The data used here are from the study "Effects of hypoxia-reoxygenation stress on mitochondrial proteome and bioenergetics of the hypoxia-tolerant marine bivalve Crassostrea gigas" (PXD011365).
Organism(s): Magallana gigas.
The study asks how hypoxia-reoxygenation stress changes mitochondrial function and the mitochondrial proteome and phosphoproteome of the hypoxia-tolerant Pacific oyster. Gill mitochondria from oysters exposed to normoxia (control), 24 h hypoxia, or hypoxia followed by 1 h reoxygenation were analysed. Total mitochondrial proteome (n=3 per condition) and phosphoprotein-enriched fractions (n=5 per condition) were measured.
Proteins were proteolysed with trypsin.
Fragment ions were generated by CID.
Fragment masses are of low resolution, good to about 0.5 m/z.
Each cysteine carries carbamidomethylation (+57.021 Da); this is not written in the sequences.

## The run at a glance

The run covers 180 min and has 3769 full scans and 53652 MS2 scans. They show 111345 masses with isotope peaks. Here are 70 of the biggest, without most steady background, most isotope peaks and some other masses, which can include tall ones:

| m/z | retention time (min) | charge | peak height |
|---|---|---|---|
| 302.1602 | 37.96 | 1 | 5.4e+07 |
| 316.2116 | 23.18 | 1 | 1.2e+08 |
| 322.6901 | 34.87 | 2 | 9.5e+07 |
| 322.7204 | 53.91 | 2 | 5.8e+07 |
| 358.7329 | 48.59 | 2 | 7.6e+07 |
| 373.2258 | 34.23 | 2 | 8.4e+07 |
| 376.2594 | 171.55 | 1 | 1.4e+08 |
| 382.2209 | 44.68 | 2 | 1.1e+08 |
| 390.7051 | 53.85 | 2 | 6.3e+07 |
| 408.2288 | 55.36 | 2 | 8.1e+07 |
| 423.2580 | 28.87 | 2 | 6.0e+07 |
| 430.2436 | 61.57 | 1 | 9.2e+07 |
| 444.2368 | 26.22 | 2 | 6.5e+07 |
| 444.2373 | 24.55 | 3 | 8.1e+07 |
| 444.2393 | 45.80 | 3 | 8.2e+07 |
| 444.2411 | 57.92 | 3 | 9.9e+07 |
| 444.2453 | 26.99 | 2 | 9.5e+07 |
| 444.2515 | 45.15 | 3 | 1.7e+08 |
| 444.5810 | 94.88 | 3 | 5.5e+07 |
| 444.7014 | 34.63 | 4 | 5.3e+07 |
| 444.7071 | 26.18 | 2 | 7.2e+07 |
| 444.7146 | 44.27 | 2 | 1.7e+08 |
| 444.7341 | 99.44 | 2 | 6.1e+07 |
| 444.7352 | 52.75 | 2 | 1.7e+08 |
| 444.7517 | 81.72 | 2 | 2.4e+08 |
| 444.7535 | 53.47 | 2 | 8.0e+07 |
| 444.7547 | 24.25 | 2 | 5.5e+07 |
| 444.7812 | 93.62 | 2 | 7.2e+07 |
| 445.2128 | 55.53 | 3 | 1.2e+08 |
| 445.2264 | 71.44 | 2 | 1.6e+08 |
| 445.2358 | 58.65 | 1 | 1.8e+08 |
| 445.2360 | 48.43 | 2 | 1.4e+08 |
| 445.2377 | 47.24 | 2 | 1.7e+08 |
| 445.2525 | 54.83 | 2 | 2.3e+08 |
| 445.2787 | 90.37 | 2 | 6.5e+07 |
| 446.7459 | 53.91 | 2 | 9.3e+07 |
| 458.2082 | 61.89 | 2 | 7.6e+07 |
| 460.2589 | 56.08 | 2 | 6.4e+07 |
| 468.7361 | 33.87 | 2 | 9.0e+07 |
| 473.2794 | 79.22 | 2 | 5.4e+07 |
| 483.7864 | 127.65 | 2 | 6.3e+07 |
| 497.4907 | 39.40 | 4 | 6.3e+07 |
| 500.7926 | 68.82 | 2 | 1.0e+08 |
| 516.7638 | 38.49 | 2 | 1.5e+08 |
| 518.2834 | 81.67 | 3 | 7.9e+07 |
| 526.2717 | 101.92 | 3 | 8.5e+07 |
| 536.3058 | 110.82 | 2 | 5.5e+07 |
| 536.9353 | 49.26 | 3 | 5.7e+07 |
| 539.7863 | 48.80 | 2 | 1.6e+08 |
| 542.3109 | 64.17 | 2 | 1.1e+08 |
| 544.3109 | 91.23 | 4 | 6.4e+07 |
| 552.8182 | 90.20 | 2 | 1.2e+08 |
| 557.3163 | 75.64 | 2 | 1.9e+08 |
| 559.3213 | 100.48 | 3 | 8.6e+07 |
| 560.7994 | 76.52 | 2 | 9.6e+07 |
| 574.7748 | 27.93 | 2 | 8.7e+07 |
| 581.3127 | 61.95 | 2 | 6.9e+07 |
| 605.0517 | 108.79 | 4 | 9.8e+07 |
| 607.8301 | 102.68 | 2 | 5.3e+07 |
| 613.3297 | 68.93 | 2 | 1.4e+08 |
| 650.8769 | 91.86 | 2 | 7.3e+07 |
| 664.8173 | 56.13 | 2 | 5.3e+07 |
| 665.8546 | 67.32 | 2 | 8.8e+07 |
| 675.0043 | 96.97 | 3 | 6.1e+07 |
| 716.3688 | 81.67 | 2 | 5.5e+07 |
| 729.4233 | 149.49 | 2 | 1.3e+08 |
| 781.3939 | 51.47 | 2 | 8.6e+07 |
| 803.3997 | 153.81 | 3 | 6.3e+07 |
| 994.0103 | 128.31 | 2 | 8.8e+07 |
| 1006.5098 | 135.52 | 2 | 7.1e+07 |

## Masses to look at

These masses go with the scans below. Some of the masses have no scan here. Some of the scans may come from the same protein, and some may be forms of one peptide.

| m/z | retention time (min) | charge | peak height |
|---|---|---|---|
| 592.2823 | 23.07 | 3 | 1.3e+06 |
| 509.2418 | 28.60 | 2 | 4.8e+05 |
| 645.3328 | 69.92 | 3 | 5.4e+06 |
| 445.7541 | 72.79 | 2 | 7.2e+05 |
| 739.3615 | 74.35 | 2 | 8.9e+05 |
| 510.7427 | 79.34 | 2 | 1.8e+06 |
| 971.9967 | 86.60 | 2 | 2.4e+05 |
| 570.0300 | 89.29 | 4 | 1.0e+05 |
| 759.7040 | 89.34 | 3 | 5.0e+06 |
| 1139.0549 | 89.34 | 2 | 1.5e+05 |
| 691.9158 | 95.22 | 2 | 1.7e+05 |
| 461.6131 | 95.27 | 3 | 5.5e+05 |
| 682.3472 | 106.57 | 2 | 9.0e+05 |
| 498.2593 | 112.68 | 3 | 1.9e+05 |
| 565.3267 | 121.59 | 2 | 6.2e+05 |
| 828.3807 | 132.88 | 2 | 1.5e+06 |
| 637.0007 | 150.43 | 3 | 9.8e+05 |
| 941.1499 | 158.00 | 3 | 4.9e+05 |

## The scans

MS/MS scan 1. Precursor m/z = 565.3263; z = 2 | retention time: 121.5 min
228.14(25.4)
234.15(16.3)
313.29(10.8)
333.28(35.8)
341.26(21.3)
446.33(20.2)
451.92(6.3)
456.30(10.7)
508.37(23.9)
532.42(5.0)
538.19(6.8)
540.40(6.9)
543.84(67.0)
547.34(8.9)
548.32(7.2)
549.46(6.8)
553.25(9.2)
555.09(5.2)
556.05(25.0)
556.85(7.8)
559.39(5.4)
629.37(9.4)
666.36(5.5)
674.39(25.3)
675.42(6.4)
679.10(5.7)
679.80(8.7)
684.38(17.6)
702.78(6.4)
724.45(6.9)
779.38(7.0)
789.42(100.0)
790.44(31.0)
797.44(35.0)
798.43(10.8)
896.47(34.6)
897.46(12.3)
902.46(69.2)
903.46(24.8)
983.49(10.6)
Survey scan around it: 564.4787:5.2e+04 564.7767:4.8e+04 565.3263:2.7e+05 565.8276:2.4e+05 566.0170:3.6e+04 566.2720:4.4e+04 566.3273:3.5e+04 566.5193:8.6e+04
Matches: {"GGILDDLIVSK": "near certain, 99%"}
Protein: Aminomethyltransferase (A0A8W8M088, Magallana gigas)
Fragment assignments: 789.42 y7; 902.46 y8; 333.28 y3; 797.44 b8; 896.47 b9; 790.44 y7 isotope; 228.14 b3; 674.39 y6; 903.46 y8 isotope; 508.37 y9++; 341.26 b4; 446.33 y4; 684.38 b7; 234.15 y2; 897.46 b9 isotope; 798.43 b8 isotope; 313.29 a4; 456.30 b5; 983.49 b10; 553.25 b6-H2O; 779.38 b8-H2O; 675.42 y6 isotope; 451.92 y8++; 666.36 b7-H2O; 559.39 y5

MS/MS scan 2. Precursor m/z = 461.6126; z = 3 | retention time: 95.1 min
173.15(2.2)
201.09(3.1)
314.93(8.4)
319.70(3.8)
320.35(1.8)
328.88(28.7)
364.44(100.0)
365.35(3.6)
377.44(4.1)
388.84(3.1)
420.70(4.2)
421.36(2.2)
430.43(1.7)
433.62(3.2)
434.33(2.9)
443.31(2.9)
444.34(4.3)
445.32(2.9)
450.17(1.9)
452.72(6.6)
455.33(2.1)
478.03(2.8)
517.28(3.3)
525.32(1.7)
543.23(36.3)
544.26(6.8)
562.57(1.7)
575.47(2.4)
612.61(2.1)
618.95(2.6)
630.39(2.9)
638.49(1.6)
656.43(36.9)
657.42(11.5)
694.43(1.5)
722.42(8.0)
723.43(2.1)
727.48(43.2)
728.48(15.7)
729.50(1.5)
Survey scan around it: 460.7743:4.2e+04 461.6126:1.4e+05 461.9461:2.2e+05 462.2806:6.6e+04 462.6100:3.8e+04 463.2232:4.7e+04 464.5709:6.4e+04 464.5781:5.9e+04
Matches: {"DKLSVLPLDAAIK": "near certain, 99%"}
Protein: Transmembrane protein 143 (A0A8W8JR26, Magallana gigas)
Fragment assignments: 364.44 y7++; 727.48 y7; 656.43 b6; 543.23 b5; 328.88 b6++; 728.48 y7 isotope; 657.42 b6 isotope; 544.26 b5 isotope; 444.34 b4; 420.70 y8++; 377.44 b7++; 517.28 y5; 630.39 y6; 618.95 b12++

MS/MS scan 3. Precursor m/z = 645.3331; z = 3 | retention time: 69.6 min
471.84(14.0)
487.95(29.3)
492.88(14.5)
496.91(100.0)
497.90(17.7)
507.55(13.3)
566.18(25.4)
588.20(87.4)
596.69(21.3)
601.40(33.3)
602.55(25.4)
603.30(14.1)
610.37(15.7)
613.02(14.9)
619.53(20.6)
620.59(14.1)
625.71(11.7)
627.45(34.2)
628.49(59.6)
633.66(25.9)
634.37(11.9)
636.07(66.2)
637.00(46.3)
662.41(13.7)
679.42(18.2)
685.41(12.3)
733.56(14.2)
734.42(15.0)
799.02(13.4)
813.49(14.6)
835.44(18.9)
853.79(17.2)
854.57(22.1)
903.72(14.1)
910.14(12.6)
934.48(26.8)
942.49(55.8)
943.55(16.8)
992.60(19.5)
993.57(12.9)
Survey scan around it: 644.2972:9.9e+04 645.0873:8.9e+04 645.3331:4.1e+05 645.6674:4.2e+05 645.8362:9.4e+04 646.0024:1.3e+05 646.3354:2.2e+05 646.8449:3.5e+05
Matches: {"GAVTKVEQEPSEIDLYR": "near certain, 99%"}
Protein: Transmembrane protein 143 (A0A8W8JR26, Magallana gigas)
Fragment assignments: 496.91 y8++; 628.49 b12++; 942.49 b9; 566.18 y4; 992.60 y8; 679.42 y5; 943.55 b9 isotope; 813.49 b8; 733.56 b14-H2O++; 903.72 y15++; 471.84 b9++; 662.41 y5-NH3; 799.02 b15++; 993.57 y8 isotope; 685.41 b7; 625.71 y10++

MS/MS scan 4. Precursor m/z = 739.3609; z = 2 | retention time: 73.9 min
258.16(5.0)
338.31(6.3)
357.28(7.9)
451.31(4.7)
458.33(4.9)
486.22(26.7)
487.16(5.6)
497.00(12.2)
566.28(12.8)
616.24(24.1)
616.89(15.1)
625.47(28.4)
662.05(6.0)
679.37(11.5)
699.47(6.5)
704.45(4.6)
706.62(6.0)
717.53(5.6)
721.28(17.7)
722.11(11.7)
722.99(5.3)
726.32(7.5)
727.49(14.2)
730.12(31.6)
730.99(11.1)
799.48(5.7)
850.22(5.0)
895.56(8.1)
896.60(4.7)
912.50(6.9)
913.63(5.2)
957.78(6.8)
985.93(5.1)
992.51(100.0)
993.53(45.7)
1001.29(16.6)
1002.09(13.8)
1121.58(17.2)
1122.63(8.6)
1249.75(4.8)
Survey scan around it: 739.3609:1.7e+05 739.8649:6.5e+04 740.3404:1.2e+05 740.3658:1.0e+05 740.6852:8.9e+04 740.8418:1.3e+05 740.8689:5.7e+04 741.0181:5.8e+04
Relative to scan 3, this peptide measures about 456.27 Da lighter. Shared peaks include scan 3's y5, y8, y8++ and y10++. Moved by the same mass: scan 3's b8 to 357.28 (b3 here), b9 to 486.22 (b4 here).
Matches: {"VEQEPSEIDLYR": "near certain, 99%"}
Protein: Transmembrane protein 143 (A0A8W8JR26, Magallana gigas)
Fragment assignments: 992.51 y8; 993.53 y8 isotope; 730.12 parent-H2O++; 625.47 y10++; 486.22 b4; 616.24 y10-H2O++; 1121.58 y9; 566.28 y4 or b5-NH3; 497.00 y8++; 679.37 y5; 1122.63 y9 isotope; 895.56 y7; 357.28 b3; 912.50 b8; 338.31 y2; 799.48 b7; 487.16 b4 isotope; 458.33 a4; 1249.75 y10; 451.31 y3; 896.60 y7 isotope

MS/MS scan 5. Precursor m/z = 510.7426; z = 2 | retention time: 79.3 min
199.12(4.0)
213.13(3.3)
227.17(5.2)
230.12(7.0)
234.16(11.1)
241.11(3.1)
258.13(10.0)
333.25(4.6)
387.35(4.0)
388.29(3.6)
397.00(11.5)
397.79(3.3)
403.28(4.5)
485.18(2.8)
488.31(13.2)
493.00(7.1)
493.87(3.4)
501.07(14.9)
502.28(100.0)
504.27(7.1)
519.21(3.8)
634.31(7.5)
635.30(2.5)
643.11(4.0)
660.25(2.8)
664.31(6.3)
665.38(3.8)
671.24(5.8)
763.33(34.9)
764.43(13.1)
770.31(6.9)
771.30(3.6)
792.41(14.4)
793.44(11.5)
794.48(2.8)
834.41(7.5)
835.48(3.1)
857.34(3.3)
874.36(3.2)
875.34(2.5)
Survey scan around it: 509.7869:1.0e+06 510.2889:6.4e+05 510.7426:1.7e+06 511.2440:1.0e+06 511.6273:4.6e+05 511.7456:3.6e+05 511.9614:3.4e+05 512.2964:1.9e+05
Matches: {"WAEDWVSK": "near certain, 99%"}
Protein: Transmembrane protein 143 (A0A8W8JR26, Magallana gigas)
Fragment assignments: 763.33 y6; 764.43 y6 isotope; 234.16 y2; 258.13 b2; 834.41 y7; 634.31 y5; 230.12 a2; 333.25 y3; 519.21 y4; 874.36 b7; 835.48 y7 isotope; 660.25 a5; 635.30 y5 isotope

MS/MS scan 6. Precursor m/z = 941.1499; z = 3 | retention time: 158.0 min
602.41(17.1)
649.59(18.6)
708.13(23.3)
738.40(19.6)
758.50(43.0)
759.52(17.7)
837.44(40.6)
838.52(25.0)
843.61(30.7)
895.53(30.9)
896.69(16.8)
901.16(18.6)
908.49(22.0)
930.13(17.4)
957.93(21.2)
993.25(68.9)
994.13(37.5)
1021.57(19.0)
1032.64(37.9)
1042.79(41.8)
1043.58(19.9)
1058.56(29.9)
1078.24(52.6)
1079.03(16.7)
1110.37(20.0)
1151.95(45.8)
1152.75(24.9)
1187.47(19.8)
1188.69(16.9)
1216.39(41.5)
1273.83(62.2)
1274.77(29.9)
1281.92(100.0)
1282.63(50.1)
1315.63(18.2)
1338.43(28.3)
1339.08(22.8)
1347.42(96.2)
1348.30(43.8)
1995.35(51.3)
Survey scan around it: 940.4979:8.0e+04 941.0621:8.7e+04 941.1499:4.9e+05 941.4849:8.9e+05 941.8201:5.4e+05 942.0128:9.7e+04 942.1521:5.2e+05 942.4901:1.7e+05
Matches: {"KFDEFAVALDSAIVQEYHGVLNDLK": "near certain, 99%"}
Protein: Transmembrane protein 143 (A0A8W8JR26, Magallana gigas)
Fragment assignments: 1281.92 b23++; 1347.42 y24++; 993.25 y18++; 1273.83 y23++; 1078.24 y20++; 1151.95 y21++; 758.50 y7; 1042.79 y19++; 1216.39 y22++; 837.44 b7; 1032.64 b18++; 895.53 y8; 843.61 y15++; 1058.56 y9; 1338.43 b24++ or y24-H2O++; 838.52 b7 isotope; 708.13 y12++; 908.49 b8; 957.93 y17++; 1110.37 b20++; 1187.47 y10; 738.40 b6; 1021.57 b9; 901.16 y16++; 1315.63 y11; 759.52 y7 isotope; 602.41 y5; 896.69 y8 isotope

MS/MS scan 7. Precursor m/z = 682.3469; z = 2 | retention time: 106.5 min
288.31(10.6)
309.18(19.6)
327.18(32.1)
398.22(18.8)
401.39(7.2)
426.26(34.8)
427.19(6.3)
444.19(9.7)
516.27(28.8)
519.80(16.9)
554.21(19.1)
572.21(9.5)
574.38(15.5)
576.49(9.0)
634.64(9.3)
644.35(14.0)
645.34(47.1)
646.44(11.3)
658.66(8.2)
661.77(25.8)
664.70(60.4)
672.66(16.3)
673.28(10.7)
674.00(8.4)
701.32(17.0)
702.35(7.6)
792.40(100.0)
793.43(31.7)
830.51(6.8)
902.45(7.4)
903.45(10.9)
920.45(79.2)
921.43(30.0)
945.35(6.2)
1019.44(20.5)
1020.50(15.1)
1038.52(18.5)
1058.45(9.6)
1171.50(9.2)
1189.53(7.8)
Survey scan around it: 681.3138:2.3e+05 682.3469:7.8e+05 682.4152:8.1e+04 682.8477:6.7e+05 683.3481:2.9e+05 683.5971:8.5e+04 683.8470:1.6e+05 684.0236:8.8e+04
Matches: {"ESQVQFEDLLR": "near certain, 99%"}
Protein: Small ribosomal subunit protein mS23 (A0A8W8KGF3, Magallana gigas)
Fragment assignments: 792.40 y6; 920.45 y7; 645.34 y5; 426.26 b4-H2O; 327.18 b3-H2O; 793.43 y6 isotope; 921.43 y7 isotope; 516.27 y4; 1019.44 y8; 554.21 b5-H2O; 701.32 b6-H2O; 574.38 y9++; 1020.50 y8 isotope; 646.44 y5 isotope; 903.45 y7-NH3; 673.28 parent-H2O++; 288.31 y2; 444.19 b4; 1058.45 b9-H2O; 572.21 b5; 1171.50 b10-H2O; 1189.53 b10; 902.45 y7-H2O; 401.39 y3; 830.51 b7-H2O; 945.35 b8-H2O

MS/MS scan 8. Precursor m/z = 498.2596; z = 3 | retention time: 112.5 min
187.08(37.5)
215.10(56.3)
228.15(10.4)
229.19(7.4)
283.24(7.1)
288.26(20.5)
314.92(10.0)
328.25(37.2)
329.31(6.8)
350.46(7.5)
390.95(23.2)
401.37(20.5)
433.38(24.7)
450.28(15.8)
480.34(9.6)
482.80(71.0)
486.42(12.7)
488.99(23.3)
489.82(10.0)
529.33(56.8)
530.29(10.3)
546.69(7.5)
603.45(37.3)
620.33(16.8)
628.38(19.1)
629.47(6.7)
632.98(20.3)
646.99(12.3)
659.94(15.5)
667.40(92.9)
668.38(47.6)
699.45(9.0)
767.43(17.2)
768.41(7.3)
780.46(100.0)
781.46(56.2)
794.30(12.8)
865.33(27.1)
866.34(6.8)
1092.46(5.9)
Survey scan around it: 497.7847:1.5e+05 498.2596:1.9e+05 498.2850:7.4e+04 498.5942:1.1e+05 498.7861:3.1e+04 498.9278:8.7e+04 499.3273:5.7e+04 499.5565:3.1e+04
Matches: {"VEFDSSEAVQLLR": "near certain, 99%"}
Protein: Transmembrane protein 143 (A0A8W8JR26, Magallana gigas)
Fragment assignments: 482.80 b9++; 529.33 y4; 603.45 b11++; 865.33 b8; 433.38 b8++; 401.37 y3; 288.26 y2; 632.98 y11++; 628.38 y5; 659.94 b12++; 794.30 b7; 530.29 y4 isotope; 314.92 y5++; 699.45 y6; 350.46 y6++; 546.69 b10++; 866.34 b8 isotope; 629.47 y5 isotope; 1092.46 b10

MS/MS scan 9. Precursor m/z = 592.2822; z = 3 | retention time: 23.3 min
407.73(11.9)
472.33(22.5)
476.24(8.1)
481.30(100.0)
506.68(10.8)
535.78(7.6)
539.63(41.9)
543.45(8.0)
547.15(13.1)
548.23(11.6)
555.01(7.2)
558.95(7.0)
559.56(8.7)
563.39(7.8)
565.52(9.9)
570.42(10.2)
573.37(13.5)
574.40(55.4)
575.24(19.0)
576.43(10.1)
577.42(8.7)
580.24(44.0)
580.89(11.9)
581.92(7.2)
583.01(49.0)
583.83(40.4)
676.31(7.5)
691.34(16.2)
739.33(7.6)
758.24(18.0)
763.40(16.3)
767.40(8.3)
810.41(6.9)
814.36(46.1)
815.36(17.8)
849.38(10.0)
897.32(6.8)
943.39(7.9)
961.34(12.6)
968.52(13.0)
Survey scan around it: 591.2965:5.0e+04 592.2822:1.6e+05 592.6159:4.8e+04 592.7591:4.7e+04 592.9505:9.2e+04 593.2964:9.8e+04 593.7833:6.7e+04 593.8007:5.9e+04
Matches: {"LKEGAEGEPTSEDTPSK": "very likely, 90%"}
Protein: Small ribosomal subunit protein mS23 (A0A8W8KGF3, Magallana gigas)
Fragment assignments: 481.30 y9++; 574.40 y11++; 814.36 b8; 472.33 y9-H2O++; 815.36 b8 isotope; 763.40 y7; 547.15 y5; 961.34 y9; 407.73 b8++; 506.68 b10++; 767.40 y15++; 943.39 y9-H2O; 676.31 y6

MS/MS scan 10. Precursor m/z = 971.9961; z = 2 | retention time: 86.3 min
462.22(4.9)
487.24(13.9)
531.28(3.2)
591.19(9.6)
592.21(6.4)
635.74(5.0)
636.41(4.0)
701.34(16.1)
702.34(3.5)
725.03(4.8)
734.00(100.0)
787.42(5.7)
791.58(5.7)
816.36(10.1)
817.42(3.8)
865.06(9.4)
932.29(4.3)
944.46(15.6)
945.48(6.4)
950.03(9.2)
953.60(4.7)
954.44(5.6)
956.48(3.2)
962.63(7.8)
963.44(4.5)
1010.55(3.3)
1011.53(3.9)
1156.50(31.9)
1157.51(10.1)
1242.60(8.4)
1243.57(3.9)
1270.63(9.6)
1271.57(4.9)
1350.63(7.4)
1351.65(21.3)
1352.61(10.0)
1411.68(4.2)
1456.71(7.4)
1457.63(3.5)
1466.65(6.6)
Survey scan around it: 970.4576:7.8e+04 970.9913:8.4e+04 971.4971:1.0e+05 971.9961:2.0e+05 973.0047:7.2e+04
Matches: {"TLFDPVNPDKDTLPSQR": "near certain, 99%"}
Protein: Transmembrane protein 143 (A0A8W8JR26, Magallana gigas)
Fragment assignments: 734.00 y13++; 1156.50 y10; 1351.65 y12-H2O; 701.34 y6; 944.46 y8; 487.24 y4; 1157.51 y10 isotope; 816.36 y7; 1270.63 y11; 865.06 y15++; 1242.60 b11; 1456.71 b13; 1466.65 y13; 945.48 y8 isotope; 791.58 y14++; 787.42 b7; 635.74 y11++; 1271.57 y11 isotope; 1243.57 b11 isotope; 817.42 y7 isotope; 1457.63 b13 isotope; 702.34 y6 isotope

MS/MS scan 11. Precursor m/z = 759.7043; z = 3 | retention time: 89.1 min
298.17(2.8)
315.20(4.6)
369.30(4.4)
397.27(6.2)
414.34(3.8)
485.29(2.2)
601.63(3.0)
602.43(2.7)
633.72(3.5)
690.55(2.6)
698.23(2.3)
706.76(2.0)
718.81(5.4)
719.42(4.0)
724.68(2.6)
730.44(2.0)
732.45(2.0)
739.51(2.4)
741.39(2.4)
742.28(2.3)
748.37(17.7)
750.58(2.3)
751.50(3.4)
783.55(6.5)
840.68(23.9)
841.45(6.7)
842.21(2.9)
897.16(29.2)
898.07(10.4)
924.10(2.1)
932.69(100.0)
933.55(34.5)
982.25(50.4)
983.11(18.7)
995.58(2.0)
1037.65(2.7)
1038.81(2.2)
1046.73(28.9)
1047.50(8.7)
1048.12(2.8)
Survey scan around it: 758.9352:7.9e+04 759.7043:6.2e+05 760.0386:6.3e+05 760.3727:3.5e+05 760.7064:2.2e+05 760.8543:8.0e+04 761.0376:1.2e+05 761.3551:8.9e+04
Matches: {"ANEVALNEGLDRDEFLESQK": "near certain, 99%"}
Protein: Transmembrane protein 143 (A0A8W8JR26, Magallana gigas)
Fragment assignments: 932.69 y16++; 982.25 y17++; 897.16 y15++; 1046.73 y18++; 840.68 y14++; 783.55 y13++; 397.27 b4-NH3; 315.20 b3; 414.34 b4; 751.50 y6; 298.17 b3-NH3; 485.29 b5; 995.58 y8

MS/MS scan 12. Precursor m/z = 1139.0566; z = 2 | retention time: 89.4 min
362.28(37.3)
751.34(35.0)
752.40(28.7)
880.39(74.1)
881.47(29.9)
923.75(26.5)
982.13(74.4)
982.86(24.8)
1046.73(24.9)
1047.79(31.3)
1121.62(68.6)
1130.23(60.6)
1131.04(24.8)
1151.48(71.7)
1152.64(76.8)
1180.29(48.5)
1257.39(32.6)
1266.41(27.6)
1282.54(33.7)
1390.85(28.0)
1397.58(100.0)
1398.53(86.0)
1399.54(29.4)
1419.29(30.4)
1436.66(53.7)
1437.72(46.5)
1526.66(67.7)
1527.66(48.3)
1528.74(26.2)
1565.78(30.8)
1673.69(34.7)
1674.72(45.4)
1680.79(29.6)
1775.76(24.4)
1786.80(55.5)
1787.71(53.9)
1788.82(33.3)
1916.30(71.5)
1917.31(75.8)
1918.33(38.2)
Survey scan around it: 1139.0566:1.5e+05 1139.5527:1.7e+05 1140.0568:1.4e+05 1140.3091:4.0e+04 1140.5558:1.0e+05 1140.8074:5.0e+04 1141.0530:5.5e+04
The same neutral mass as scan 11, in a different charge state and at about the same time. Shared peaks include that scan's y6, y17++ and y18++.
Matches: {"ANEVALNEGLDRDEFLESQK": "near certain, 99%"}
Protein: Transmembrane protein 143 (A0A8W8JR26, Magallana gigas)
Fragment assignments: 1397.58 b13; 1398.53 b13 isotope; 982.13 y17++; 880.39 y7; 1151.48 y9; 1526.66 b14; 1130.23 parent-H2O++; 1786.80 b16; 1787.71 b16 isotope; 1436.66 y12; 1527.66 b14 isotope; 1437.72 y12 isotope; 362.28 y3; 751.34 y6; 1673.69 b15; 1282.54 b12; 1565.78 y13; 881.47 y7 isotope; 1266.41 y10; 1046.73 y18++; 1775.76 y15-NH3

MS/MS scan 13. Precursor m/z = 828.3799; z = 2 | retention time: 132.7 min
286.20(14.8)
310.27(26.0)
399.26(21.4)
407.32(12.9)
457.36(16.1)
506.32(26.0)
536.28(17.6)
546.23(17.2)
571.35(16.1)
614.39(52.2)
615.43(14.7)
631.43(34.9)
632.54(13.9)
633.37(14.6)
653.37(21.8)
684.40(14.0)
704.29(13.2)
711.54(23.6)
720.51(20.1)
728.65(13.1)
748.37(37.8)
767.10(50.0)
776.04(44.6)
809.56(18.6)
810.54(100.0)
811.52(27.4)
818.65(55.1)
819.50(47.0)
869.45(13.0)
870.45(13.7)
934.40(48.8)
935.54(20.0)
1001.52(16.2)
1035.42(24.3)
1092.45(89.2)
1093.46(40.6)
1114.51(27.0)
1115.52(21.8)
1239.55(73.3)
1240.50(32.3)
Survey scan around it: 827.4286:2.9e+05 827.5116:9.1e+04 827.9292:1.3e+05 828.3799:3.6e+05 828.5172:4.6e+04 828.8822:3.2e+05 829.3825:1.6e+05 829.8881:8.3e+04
Matches: {"SESIFGTWDELERS": "near certain, 99%"}
Protein: Small ribosomal subunit protein mS23 (A0A8W8KGF3, Magallana gigas)
Fragment assignments: 1092.45 y9; 1239.55 y10; 934.40 y7; 776.04 b13++ or y13-H2O++; 1093.46 y9 isotope; 748.37 y6; 1240.50 y10 isotope; 1035.42 y8; 711.54 y12-H2O++; 399.26 b4-H2O; 720.51 y12++; 935.54 y7 isotope; 536.28 a5; 546.23 b5-H2O; 286.20 b3-H2O; 633.37 y5; 704.29 b7-H2O

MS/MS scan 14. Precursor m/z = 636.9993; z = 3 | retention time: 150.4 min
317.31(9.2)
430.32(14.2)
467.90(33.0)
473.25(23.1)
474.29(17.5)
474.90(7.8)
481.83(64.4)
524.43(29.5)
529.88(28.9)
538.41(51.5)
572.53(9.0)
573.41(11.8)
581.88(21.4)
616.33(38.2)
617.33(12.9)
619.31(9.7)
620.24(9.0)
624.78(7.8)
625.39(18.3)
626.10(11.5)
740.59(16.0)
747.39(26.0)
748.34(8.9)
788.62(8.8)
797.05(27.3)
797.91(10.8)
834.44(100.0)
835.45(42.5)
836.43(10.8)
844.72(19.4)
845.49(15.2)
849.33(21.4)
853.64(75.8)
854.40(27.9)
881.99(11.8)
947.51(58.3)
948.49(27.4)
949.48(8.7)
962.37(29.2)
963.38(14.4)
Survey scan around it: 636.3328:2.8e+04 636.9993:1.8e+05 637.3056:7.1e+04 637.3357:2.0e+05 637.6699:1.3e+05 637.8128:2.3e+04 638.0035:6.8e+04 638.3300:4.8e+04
Matches: {"VDKNDYNILSMWILGK": "near certain, 99%"}
Protein: Transmembrane protein 143 (A0A8W8JR26, Magallana gigas)
Fragment assignments: 834.44 y7; 853.64 b14++; 481.83 b8++; 947.51 y8; 538.41 b9++; 835.45 y7 isotope; 616.33 y5; 962.37 b8; 948.49 y8 isotope; 797.05 b13++; 747.39 y6; 581.88 b10++; 849.33 b7; 740.59 b12++; 963.38 b8 isotope; 430.32 y4; 617.33 y5 isotope; 881.99 b15++; 317.31 y3; 748.34 y6 isotope

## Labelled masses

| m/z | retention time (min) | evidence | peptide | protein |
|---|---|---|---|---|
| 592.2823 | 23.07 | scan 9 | LKEGAEGEPTSEDTPSK | Small ribosomal subunit protein mS23 (A0A8W8KGF3) |
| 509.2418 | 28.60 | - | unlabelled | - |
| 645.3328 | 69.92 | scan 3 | GAVTKVEQEPSEIDLYR | Transmembrane protein 143 (A0A8W8JR26) |
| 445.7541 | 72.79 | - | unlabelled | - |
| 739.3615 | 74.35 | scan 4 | VEQEPSEIDLYR | Transmembrane protein 143 (A0A8W8JR26) |
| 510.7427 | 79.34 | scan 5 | WAEDWVSK | Transmembrane protein 143 (A0A8W8JR26) |
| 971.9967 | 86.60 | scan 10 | TLFDPVNPDKDTLPSQR | Transmembrane protein 143 (A0A8W8JR26) |
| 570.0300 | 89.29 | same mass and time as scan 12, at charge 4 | ANEVALNEGLDRDEFLESQK | Transmembrane protein 143 (A0A8W8JR26) |
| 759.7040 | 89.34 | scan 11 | ANEVALNEGLDRDEFLESQK | Transmembrane protein 143 (A0A8W8JR26) |
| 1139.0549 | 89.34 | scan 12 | ANEVALNEGLDRDEFLESQK | Transmembrane protein 143 (A0A8W8JR26) |
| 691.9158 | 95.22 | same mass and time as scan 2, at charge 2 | DKLSVLPLDAAIK | Transmembrane protein 143 (A0A8W8JR26) |
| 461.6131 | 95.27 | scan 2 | DKLSVLPLDAAIK | Transmembrane protein 143 (A0A8W8JR26) |
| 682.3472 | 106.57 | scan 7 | ESQVQFEDLLR | Small ribosomal subunit protein mS23 (A0A8W8KGF3) |
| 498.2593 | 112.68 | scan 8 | VEFDSSEAVQLLR | Transmembrane protein 143 (A0A8W8JR26) |
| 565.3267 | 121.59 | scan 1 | GGILDDLIVSK | Aminomethyltransferase (A0A8W8M088) |
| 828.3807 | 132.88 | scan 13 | SESIFGTWDELERS | Small ribosomal subunit protein mS23 (A0A8W8KGF3) |
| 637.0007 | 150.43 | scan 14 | VDKNDYNILSMWILGK | Transmembrane protein 143 (A0A8W8JR26) |
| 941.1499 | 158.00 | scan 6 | KFDEFAVALDSAIVQEYHGVLNDLK | Transmembrane protein 143 (A0A8W8JR26) |

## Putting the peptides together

- Scans 2, 3, 4, 5, 6, 8, 10, 11, 12 and 14: 9 peptides of Transmembrane protein 143 (A0A8W8JR26, Magallana gigas). These scans cover residues 68-84, 113-154, 204-219, 427-434, 440-452, 462-474 and 487-506 of its 525 residues.
- Scans 7, 9 and 13: 3 peptides of Small ribosomal subunit protein mS23 (A0A8W8KGF3, Magallana gigas). These scans cover residues 124-151 and 192-205 of its 205 residues.